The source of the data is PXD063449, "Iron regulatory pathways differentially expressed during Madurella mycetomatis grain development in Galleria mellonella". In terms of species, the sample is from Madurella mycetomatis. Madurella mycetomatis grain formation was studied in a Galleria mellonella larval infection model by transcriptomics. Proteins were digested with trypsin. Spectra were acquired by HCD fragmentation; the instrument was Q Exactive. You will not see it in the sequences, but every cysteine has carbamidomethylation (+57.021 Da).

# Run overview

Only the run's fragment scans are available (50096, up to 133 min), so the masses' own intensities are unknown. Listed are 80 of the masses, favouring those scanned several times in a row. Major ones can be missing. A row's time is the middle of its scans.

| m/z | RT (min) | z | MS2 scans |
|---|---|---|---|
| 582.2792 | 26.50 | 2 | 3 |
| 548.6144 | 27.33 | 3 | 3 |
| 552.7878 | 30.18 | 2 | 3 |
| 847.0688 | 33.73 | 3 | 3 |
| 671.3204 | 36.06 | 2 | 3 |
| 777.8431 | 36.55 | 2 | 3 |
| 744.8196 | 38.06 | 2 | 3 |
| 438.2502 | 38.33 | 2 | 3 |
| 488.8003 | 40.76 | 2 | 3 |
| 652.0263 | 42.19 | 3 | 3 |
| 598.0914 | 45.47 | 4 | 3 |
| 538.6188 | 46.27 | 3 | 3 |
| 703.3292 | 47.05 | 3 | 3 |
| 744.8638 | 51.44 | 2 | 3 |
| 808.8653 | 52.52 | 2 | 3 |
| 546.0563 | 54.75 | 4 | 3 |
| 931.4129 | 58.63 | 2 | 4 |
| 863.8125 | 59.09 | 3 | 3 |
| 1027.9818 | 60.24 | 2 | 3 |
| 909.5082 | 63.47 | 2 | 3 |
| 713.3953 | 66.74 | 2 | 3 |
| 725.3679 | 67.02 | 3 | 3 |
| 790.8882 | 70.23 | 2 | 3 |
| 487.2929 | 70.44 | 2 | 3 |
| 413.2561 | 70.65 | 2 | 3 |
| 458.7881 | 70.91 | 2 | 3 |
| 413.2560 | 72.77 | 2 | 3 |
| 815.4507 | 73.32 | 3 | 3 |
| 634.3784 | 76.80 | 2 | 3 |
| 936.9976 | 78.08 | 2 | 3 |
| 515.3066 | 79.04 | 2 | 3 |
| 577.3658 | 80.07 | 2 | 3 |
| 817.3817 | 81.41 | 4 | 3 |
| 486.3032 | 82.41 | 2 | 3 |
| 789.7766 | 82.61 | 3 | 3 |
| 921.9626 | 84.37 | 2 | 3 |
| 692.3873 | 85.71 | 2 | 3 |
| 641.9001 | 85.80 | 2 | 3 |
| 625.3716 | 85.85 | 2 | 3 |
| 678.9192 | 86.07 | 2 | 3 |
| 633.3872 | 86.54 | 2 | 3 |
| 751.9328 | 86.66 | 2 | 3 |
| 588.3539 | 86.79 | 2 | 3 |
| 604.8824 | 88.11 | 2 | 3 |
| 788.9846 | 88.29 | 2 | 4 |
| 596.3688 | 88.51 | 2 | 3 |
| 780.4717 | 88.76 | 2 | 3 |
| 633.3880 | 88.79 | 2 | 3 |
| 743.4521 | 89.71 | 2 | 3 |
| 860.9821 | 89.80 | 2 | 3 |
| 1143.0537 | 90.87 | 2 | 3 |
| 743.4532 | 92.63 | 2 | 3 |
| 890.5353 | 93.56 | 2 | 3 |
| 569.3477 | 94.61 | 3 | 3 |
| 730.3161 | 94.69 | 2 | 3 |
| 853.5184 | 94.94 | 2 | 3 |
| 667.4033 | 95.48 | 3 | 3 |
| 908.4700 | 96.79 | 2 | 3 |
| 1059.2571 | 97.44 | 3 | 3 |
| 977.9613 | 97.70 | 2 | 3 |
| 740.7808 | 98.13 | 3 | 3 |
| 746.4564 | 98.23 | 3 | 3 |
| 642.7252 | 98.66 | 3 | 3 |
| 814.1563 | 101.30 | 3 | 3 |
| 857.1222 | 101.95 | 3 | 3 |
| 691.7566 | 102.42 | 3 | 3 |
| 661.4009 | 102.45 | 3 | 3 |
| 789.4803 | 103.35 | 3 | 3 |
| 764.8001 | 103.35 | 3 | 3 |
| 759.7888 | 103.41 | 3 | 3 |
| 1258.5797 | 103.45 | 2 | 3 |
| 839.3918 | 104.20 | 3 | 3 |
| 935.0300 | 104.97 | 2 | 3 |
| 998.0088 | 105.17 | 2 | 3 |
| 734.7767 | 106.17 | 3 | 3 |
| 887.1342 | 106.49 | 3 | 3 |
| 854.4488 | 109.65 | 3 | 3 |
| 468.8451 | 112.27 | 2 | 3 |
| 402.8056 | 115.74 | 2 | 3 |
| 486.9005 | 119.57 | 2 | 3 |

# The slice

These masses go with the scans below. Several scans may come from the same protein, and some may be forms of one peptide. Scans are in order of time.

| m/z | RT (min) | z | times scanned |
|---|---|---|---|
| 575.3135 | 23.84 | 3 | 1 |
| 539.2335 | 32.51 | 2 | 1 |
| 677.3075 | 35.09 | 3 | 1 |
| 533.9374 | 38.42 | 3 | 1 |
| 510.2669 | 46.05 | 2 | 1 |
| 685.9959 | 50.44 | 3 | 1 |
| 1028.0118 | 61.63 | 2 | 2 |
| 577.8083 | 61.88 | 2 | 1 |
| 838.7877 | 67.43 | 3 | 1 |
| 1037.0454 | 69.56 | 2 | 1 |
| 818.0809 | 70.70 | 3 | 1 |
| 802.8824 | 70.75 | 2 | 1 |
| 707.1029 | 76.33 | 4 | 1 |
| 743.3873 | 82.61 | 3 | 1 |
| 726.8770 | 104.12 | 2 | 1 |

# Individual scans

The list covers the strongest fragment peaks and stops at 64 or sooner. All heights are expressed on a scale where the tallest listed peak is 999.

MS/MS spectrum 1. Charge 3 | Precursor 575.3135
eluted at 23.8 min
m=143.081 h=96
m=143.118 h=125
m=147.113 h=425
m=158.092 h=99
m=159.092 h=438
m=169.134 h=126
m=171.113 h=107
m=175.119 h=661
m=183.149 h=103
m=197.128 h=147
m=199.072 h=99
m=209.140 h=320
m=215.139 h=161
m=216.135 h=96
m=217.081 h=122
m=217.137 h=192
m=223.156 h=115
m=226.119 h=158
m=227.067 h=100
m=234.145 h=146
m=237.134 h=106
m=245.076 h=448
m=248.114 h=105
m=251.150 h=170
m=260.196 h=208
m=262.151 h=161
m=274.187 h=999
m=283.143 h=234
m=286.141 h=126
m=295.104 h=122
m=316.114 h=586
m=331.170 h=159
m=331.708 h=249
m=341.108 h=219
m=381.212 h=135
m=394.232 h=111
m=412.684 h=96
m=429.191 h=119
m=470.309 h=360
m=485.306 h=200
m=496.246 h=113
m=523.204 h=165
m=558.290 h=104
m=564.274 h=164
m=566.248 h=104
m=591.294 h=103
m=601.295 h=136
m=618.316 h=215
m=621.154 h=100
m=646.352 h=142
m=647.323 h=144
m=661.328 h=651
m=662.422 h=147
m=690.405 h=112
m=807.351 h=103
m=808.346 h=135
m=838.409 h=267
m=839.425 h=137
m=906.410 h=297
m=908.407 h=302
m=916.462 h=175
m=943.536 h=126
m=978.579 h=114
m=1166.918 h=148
Fragment ions: y_1+ = 175.119; y_2+ = 274.187; y_6+ = 618.316; y_8+ = 838.409; b_2+ = 237.134; b_6+ = 690.405; b_7++ = 394.232; y_1-NH3+ = 158.092; y_6-NH3+ = 601.295; a_2+ = 209.140; int ADV = 286.141
Rank 1: HVSRPIPVGYSAADVR
Estimated probability: 0.99
Other contenders: -

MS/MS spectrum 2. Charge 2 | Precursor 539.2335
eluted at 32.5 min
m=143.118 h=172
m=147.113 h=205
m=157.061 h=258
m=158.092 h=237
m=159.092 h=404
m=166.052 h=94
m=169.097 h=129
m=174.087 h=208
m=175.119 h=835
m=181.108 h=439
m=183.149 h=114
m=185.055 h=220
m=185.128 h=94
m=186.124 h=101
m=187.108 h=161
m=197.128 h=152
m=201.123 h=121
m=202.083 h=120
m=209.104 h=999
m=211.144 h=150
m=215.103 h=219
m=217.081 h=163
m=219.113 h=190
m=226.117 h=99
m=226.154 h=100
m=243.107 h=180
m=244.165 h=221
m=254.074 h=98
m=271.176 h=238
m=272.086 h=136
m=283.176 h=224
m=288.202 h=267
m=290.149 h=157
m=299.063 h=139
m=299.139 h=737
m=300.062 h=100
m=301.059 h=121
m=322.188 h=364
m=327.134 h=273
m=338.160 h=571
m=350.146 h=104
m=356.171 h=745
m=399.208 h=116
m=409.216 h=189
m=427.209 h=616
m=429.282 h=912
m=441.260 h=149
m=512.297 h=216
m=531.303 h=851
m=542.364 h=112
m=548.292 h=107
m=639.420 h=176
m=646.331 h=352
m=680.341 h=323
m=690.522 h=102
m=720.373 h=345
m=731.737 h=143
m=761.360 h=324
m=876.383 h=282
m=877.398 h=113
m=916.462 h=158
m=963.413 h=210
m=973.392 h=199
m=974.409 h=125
Fragment ions: y_1+ = 175.119; y_2+ = 288.202; y_4+ = 531.303; y_5+ = 646.331; y_6+ = 761.360; y_7+ = 876.383; y_8+ = 963.413; b_2+ = 202.083; y_1-NH3+ = 158.092; y_2-NH3+ = 271.176; b_2-NH3+ = 185.055; a_2+ = 174.087; imm. W = 159.092
Rank 1: NSDDDGWLR
Estimated probability: 0.99
Other contenders: -

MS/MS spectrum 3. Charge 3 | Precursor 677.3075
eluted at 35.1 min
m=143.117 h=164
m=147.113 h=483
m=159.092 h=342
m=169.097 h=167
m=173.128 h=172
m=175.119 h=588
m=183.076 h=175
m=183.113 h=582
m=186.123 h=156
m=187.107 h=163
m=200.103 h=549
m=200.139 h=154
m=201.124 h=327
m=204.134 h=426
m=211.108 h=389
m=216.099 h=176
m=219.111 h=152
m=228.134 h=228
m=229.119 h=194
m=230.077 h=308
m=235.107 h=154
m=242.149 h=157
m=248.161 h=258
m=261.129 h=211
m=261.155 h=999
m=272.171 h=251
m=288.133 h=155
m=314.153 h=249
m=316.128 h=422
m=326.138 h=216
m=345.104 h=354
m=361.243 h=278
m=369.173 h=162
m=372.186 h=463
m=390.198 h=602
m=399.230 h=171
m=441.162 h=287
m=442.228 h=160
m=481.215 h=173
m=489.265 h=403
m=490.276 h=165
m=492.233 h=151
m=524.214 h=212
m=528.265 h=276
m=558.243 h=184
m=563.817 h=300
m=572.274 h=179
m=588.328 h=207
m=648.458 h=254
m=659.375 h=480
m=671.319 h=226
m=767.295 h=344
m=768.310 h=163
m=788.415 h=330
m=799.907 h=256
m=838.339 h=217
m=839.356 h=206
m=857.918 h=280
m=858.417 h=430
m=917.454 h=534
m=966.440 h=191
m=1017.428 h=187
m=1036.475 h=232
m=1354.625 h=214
Fragment ions: y_1+ = 147.113; y_2+ = 204.134; y_3+ = 261.155; y_4+ = 390.198; y_5+ = 489.265; y_6+ = 588.328; y_7+ = 659.375; y_8+ = 788.415; y_9+ = 917.454; y_14+ = 1354.625; b_2+ = 228.134; y_2-H2O+ = 186.123; y_2-NH3+ = 187.107; y_4-H2O+ = 372.186; b_2-NH3+ = 211.108; b_3-NH3+ = 326.138; b_4-NH3+ = 441.162; a_2+ = 200.139; int NDD = 345.104
Rank 1: LNDDFAGDAGHEEAVVEGGK
Estimated probability: 0.99
Other contenders: -

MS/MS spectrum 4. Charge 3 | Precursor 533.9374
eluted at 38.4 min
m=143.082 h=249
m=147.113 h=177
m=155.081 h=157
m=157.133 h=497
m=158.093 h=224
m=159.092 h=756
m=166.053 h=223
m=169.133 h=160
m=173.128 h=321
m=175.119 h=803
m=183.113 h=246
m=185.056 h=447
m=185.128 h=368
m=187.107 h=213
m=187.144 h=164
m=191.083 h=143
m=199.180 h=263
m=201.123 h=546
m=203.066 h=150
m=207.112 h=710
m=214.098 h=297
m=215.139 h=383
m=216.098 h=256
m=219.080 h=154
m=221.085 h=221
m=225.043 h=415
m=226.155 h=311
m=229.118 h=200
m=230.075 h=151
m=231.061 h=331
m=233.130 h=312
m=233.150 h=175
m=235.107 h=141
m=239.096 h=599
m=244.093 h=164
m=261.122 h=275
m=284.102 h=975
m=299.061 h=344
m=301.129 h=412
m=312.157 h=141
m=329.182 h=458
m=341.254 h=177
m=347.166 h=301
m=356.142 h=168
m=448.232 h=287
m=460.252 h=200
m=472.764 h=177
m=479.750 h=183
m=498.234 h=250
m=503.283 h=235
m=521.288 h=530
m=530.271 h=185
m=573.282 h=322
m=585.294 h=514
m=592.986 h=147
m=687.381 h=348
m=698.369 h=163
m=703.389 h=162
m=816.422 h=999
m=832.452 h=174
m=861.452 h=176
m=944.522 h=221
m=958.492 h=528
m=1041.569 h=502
Fragment ions: y_1+ = 175.119; y_4+ = 448.232; y_5+ = 585.294; y_6+ = 698.369; y_8+ = 958.492; y_8++ = 479.750; b_2+ = 185.128; y_1-NH3+ = 158.093; a_2+ = 157.133
Rank 1: ALVNDEPYIHMAAR
Estimated probability: 0.98
Other contenders: -

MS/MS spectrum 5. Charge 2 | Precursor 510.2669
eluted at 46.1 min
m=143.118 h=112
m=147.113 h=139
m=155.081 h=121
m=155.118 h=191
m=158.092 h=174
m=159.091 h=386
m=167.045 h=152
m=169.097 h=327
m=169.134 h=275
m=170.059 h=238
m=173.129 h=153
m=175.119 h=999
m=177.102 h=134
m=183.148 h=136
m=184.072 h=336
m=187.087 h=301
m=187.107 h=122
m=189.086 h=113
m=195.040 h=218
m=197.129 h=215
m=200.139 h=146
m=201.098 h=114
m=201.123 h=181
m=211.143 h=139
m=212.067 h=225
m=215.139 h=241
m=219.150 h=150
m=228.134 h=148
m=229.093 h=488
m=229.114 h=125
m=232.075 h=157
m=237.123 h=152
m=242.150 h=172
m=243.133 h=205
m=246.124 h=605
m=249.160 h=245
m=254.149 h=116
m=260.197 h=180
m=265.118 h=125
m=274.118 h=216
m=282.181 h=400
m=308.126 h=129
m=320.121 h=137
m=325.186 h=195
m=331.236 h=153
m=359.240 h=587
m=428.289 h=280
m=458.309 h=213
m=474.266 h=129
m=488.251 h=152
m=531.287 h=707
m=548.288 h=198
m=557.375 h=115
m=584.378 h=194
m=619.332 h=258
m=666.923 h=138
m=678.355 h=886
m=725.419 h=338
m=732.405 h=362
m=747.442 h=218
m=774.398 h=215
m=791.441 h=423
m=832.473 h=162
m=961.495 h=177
Fragment ions: y_1+ = 175.119; y_3+ = 359.240; y_4+ = 474.266; y_5+ = 531.287; y_6+ = 678.355; y_7+ = 791.441; b_2+ = 229.093; y_1-NH3+ = 158.092; b_2-NH3+ = 212.067; a_2+ = 201.098; int FGD = 320.121
Rank 1: NNLFGDLAR
Estimated probability: 0.99
Other contenders: -

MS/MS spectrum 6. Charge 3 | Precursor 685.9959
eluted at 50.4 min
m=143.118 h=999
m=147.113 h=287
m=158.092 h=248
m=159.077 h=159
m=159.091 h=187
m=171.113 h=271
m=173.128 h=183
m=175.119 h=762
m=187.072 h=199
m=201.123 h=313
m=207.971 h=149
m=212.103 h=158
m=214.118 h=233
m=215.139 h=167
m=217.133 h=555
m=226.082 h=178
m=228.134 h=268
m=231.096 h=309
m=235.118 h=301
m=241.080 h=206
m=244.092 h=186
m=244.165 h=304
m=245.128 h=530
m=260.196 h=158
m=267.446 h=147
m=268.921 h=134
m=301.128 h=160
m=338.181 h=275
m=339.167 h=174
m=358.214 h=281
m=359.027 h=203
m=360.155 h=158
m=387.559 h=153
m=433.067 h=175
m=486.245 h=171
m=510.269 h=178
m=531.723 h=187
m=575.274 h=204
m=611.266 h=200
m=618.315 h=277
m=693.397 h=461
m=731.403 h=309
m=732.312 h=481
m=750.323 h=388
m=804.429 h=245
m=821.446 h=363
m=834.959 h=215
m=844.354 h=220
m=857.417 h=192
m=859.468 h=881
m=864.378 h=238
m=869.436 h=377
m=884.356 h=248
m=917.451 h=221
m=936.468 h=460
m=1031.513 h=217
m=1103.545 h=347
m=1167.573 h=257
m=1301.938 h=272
Fragment ions: y_1+ = 175.119; y_2+ = 338.181; y_5+ = 693.397; y_6+ = 821.446; y_7+ = 936.468; b_2+ = 159.077; b_7+ = 750.323; y_1-NH3+ = 158.092; y_6-NH3+ = 804.429; b_7-H2O+ = 732.312
Rank 1: TGHYGSFLQEDQELIYR
Estimated probability: 0.90
Other contenders: -

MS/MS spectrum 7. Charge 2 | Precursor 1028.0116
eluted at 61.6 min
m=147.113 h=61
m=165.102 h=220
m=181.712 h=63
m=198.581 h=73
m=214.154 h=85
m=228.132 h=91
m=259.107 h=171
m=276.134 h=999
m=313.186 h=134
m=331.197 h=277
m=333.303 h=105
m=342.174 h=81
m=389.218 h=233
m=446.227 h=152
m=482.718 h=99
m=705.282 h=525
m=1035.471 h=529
Fragment ions: y_1+ = 147.113; y_3+ = 331.197; y_4+ = 446.227; y_11+ = 1035.471; b_2+ = 276.134; b_3+ = 389.218; y_3-H2O+ = 313.186; b_2-NH3+ = 259.107; int GVA = 228.132
Rank 1: FQIIGVAYQPGGSAGYDPSK
Estimated probability: 0.90
Other contenders: -

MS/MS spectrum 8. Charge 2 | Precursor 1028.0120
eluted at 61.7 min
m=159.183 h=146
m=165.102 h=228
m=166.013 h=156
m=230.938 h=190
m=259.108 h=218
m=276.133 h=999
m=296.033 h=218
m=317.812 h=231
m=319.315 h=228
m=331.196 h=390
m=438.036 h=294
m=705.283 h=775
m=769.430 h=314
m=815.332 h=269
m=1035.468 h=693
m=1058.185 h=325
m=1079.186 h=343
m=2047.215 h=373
Same precursor as scan 7 and at about the same time. Recurring here: that scan's b_2+, y_3+ and y_11+.
Fragment ions: y_3+ = 331.196; y_11+ = 1035.468; b_2+ = 276.133; b_2-NH3+ = 259.108
Rank 1: FQIIGVAYQPGGSAGYDPSK
Estimated probability: 0.60
Other contenders: -

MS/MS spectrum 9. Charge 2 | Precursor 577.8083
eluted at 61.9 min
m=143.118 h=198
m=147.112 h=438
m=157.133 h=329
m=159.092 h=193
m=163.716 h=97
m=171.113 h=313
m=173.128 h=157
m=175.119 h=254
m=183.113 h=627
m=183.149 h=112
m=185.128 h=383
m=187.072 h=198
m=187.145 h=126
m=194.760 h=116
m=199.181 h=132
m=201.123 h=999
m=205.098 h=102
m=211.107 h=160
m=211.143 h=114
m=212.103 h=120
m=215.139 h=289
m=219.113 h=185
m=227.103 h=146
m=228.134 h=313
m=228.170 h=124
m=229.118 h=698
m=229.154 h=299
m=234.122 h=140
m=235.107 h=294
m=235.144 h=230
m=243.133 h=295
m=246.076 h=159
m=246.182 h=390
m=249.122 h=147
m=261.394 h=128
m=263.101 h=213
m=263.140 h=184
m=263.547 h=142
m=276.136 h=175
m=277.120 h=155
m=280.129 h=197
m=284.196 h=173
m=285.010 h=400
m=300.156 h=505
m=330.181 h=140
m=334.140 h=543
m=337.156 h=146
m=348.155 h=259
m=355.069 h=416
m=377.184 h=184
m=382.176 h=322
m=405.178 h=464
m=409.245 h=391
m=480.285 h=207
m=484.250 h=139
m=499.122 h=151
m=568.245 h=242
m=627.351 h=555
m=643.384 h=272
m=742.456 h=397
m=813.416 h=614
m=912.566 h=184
Fragment ions: y_1+ = 147.112; y_2+ = 246.182; y_3+ = 409.245; y_4+ = 480.285; y_5+ = 627.351; y_7+ = 813.416; b_2+ = 229.118; y_2-H2O+ = 228.170; y_2-NH3+ = 229.154; b_2-H2O+ = 211.107; a_2+ = 201.123; int LGE = 300.156; int GEF = 334.140; int EFA = 348.155; int FAY = 382.176; int GEFA = 405.178
Rank 1: LDLGEFAYVK
Estimated probability: 0.99
Other contenders: -

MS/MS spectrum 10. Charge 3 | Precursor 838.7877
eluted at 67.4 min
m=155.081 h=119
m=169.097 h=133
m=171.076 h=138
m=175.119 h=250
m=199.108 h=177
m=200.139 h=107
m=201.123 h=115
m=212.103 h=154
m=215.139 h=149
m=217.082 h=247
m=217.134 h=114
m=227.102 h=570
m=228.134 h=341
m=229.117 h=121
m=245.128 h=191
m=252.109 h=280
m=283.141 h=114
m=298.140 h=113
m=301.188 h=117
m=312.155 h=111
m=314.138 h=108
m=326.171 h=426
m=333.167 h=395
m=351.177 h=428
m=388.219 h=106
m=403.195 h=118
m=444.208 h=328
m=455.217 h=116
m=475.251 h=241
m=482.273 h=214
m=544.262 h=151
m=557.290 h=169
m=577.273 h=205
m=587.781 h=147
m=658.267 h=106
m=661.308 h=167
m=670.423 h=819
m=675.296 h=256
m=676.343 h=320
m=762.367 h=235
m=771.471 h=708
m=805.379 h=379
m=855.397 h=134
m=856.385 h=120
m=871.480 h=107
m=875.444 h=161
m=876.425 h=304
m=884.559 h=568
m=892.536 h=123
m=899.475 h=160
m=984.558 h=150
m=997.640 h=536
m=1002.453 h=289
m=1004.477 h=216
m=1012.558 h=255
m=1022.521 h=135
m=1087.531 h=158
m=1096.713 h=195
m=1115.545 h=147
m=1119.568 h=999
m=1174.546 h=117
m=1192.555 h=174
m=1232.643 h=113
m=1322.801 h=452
Fragment ions: y_1+ = 175.119; y_6+ = 670.423; y_7+ = 771.471; y_8+ = 884.559; y_9+ = 997.640; y_10+ = 1096.713; y_12+ = 1322.801; b_2+ = 252.109; b_3+ = 351.177; b_5+ = 577.273; b_6+ = 676.343; b_7+ = 805.379; b_7++ = 403.195; b_8+ = 876.425; b_9+ = 1004.477; b_11+ = 1192.555; b_3-H2O+ = 333.167; b_10-H2O+ = 1087.531; b_10-H2O++ = 544.262; b_11-H2O+ = 1174.546; b_11-H2O++ = 587.781; int TP = 199.108; int EV-CO = 201.123; int LT = 215.139; int PE = 227.102; int EV = 229.117; int VPE = 326.171
Rank 1: HNVPEVEAQTSPEVLLTPLTIAR
Estimated probability: 0.99
Other contenders: -

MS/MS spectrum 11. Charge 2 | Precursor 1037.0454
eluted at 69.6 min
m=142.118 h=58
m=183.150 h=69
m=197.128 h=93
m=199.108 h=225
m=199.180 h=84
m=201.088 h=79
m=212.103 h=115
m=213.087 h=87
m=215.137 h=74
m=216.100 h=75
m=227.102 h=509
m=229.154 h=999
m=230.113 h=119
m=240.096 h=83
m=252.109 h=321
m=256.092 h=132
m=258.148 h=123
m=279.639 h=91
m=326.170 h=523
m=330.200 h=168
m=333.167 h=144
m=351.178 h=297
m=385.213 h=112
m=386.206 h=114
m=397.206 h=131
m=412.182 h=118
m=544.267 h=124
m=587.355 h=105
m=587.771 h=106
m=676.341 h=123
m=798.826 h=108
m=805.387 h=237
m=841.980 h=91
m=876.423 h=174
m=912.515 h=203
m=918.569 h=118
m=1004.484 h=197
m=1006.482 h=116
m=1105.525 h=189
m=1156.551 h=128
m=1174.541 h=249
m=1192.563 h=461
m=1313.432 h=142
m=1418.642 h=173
Against scan 10, the neutral mass is about 441.27 Da lighter. Shared peaks include that scan's b_2+, b_3+, b_6+, b_7+, b_8+, b_9+ and b_11+. Shifted by that mass: scan 10's y_6+ to 229.154 (y_2+ here), y_7+ to 330.200 (y_3+ here).
Fragment ions: y_2+ = 229.154; y_3+ = 330.200; b_2+ = 252.109; b_3+ = 351.178; b_6+ = 676.341; b_7+ = 805.387; b_8+ = 876.423; b_9+ = 1004.484; b_10+ = 1105.525; b_11+ = 1192.563; b_13+ = 1418.642; b_3-H2O+ = 333.167; b_10-H2O++ = 544.267; b_11-H2O+ = 1174.541; b_11-H2O++ = 587.771; int VP = 197.128; int TP = 199.108; int EA = 201.088; int QT-H2O = 212.103; int LT = 215.137; int PE = 227.102; int QT = 230.113; int VPE = 326.170
Rank 1: HNVPEVEAQTSPEVLLTPL
Estimated probability: 0.99
Other contenders: -

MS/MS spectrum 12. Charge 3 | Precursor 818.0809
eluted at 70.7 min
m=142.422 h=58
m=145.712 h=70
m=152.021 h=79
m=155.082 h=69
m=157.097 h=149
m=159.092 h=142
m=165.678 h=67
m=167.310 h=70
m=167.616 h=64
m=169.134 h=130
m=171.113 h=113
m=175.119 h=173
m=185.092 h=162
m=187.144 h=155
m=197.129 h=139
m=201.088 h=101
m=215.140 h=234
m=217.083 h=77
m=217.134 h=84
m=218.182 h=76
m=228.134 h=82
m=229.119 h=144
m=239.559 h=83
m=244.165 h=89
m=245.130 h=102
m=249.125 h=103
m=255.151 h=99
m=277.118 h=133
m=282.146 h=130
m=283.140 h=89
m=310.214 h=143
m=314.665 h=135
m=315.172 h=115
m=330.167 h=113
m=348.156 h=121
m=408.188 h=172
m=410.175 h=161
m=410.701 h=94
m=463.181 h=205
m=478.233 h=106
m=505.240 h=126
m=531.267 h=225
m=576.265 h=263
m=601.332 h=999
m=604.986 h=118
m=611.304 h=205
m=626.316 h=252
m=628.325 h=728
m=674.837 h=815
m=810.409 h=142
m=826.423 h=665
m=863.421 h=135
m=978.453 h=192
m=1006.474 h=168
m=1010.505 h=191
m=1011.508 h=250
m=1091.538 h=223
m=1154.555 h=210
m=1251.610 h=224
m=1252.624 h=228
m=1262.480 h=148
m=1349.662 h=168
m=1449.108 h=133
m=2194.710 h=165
Fragment ions: y_1+ = 175.119; y_4+ = 531.267; y_5+ = 628.325; y_5++ = 314.665; y_7+ = 826.423; y_9+ = 1010.505; y_11+ = 1154.555; y_12+ = 1251.610; y_12++ = 626.316; y_13++ = 674.837; b_2+ = 229.119; b_5+ = 576.265; y_5-NH3+ = 611.304; int SPP = 282.146; int FEA = 348.156; int DFEA = 463.181; y_12+ isotope = 1252.624
Rank 1: LDFEAIQSLSPPSGPSPTPPVCR
Estimated probability: 0.90
Other contenders: -

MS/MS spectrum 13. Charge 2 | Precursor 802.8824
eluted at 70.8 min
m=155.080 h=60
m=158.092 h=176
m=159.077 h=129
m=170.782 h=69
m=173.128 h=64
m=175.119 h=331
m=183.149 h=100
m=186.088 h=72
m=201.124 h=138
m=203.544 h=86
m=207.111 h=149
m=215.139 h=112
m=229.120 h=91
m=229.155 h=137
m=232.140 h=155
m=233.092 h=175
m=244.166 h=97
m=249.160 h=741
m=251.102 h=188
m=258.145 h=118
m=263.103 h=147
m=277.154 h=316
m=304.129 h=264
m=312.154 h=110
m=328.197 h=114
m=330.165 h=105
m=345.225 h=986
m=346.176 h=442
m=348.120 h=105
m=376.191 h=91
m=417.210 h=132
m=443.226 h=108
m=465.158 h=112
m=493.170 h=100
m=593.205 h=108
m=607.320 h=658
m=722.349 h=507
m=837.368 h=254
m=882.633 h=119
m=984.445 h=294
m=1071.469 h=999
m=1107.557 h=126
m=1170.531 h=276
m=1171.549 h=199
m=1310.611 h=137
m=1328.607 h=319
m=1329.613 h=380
Fragment ions: y_1+ = 175.119; y_2+ = 232.140; y_3+ = 345.225; y_5+ = 607.320; y_6+ = 722.349; y_7+ = 837.368; y_8+ = 984.445; y_9+ = 1071.469; y_10+ = 1170.531; y_12+ = 1328.607; b_2+ = 277.154; y_1-NH3+ = 158.092; y_3-NH3+ = 328.197; y_4-NH3+ = 443.226; y_12-H2O+ = 1310.611; b_3-H2O+ = 346.176; b_4-H2O+ = 417.210; a_2+ = 249.160; int SA = 159.077; int DI-CO = 201.124; int DI = 229.120; int YS-H2O = 233.092; int YS = 251.102; int SAV = 258.145; int FD = 263.103; int SFDD = 465.158; y_12+ isotope = 1329.613
Rank 1: LYSAVSFDDFDIGR
Estimated probability: 0.99
Other contenders: -

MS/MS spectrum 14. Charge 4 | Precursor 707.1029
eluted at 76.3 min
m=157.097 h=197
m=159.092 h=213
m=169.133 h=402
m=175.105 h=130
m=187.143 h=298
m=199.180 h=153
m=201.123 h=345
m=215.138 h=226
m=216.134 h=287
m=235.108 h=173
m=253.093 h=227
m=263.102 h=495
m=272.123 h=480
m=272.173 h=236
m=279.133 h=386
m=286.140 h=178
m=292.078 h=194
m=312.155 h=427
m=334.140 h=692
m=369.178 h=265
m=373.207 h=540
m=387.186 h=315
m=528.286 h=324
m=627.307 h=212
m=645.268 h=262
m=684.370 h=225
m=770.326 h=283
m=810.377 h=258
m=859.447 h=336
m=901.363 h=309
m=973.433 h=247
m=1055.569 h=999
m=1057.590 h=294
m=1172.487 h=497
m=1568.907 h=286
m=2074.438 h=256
Fragment ions: y_3+ = 373.207; y_8+ = 859.447; y_10+ = 1055.569; y_10++ = 528.286; b_2+ = 292.078; b_6+ = 770.326; b_7+ = 901.363; b_10+ = 1172.487; int AEA = 272.123; int GDI = 286.140; int PVD = 312.155; int GDIT = 387.186
Rank 1: MCLIHDMAEAIVGDITPVDGVSKPEK
Estimated probability: 0.90
Other contenders: -

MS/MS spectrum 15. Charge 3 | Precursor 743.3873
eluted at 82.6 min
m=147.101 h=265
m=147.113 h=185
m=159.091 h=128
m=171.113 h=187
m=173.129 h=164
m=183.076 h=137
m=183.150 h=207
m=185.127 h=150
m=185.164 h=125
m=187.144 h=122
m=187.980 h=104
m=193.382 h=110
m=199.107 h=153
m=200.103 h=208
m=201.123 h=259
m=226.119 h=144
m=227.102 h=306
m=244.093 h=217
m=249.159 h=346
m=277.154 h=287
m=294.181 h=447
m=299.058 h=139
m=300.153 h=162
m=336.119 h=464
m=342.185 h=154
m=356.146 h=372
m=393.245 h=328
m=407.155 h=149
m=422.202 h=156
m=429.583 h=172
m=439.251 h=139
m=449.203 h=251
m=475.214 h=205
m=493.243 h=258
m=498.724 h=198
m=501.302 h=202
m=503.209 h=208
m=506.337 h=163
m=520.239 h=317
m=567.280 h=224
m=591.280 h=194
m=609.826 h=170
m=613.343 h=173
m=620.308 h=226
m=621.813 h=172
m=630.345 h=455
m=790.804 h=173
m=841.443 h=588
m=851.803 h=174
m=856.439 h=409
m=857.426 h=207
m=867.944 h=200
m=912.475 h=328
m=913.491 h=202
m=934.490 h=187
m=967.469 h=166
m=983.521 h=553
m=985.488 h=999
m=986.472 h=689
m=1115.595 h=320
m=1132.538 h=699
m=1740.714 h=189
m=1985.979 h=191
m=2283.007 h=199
Fragment ions: y_1+ = 147.113; y_2+ = 294.181; y_3+ = 393.245; y_4+ = 506.337; y_7+ = 841.443; y_8+ = 912.475; y_9+ = 983.521; b_6+ = 630.345; b_8+ = 856.439; b_9+ = 985.488; b_9++ = 493.243; b_10+ = 1132.538; y_2-NH3+ = 277.154; y_11-H2O++ = 613.343; b_9-H2O+ = 967.469; int AAG = 200.103; int AGD = 244.093; int GEI = 300.153; int GDY = 336.119; int PEE = 356.146; int AGDY = 407.155; int GDYL = 449.203; int PEEF = 503.209
Rank 1: KTGEITPEEFLAAGDYLVFK
Estimated probability: 0.99
Other contenders: -

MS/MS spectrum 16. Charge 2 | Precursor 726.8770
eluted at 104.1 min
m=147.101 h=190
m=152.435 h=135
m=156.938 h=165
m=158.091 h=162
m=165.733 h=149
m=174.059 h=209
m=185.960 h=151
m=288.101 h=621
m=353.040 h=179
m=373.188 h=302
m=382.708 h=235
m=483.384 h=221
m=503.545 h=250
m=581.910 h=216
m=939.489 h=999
Fragment ions: y_8+ = 939.489; b_1+ = 174.059; b_2+ = 288.101; y_1-NH3+ = 158.091; a_3+ = 373.188
Rank 1: [+42.0106]-MNIIYSTVNSLR
Estimated probability: 0.90
Other contenders: -

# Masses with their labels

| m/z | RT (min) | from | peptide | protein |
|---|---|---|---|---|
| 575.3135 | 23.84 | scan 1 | HVSRPIPVGYSAADVR | 1,3-beta-glucanosyltransferase (A0A175W8B6) |
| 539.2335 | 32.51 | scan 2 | NSDDDGWLR | Autophagy-related protein 3 (A0A175WGD4) |
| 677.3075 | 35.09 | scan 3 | LNDDFAGDAGHEEAVVEGGK | Autophagy-related protein 3 (A0A175WGD4) |
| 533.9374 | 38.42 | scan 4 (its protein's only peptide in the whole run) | ALVNDEPYIHMAAR | Sodium/nucleoside cotransporter 2 (A0A175VXY7) (rests on one peptide) |
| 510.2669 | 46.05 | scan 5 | NNLFGDLAR | NADH dehydrogenase (A0A175VU95) |
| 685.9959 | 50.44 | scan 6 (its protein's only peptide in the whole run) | TGHYGSFLQEDQELIYR | tRNA-dihydrouridine(16/17) synthase [NAD(P)(+)] (A0A175VZP8) (rests on one peptide) |
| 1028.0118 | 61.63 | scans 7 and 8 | FQIIGVAYQPGGSAGYDPSK | 1,3-beta-glucanosyltransferase (A0A175W8B6) |
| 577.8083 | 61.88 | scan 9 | LDLGEFAYVK | 5'-deoxynucleotidase (A0A175VRS7) |
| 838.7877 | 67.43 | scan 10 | HNVPEVEAQTSPEVLLTPLTIAR | Actin-related protein 2/3 complex subunit 4 (A0A175W0F7) |
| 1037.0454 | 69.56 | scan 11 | HNVPEVEAQTSPEVLLTPL | Actin-related protein 2/3 complex subunit 4 (A0A175W0F7) |
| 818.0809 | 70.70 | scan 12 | LDFEAIQSLSPPSGPSPTPPVCR | 1,3-beta-glucanosyltransferase (A0A175W8B6) |
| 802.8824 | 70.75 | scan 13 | LYSAVSFDDFDIGR | NADH dehydrogenase (A0A175VU95) |
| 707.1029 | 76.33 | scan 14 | MCLIHDMAEAIVGDITPVDGVSKPEK | 5'-deoxynucleotidase (A0A175VRS7) |
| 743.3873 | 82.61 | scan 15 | KTGEITPEEFLAAGDYLVFK | Autophagy-related protein 3 (A0A175WGD4) |
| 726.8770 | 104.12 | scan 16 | [+42.0106]-MNIIYSTVNSLR | Autophagy-related protein 3 (A0A175WGD4) |

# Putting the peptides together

- Scans 1, 7 and 12: 3 peptides of 1,3-beta-glucanosyltransferase (MMYC01_202377, A0A175W8B6). These scans cover residues 37-56, 187-202 and 333-355 of its 477 residues. Scan 8 may belong here too.
- Scans 2, 3, 15 and 16: 4 peptides of Autophagy-related protein 3 (MMYC01_200834, A0A175WGD4). These scans cover residues 1-12, 26-45 and 82-110 of its 341 residues.
- Scans 5 and 13: 2 peptides of NADH dehydrogenase (MMYC01_208039, A0A175VU95). These scans cover residues 81-103 of its 1649 residues.
- Scans 9 and 14: 2 peptides of 5'-deoxynucleotidase (MMYC01_208978, A0A175VRS7). These scans cover residues 86-111 and 180-189 of its 245 residues.
- Scans 10 and 11: 2 peptides of Actin-related protein 2/3 complex subunit 4 (MMYC01_206386, A0A175W0F7). These scans cover residues 33-55 of its 169 residues.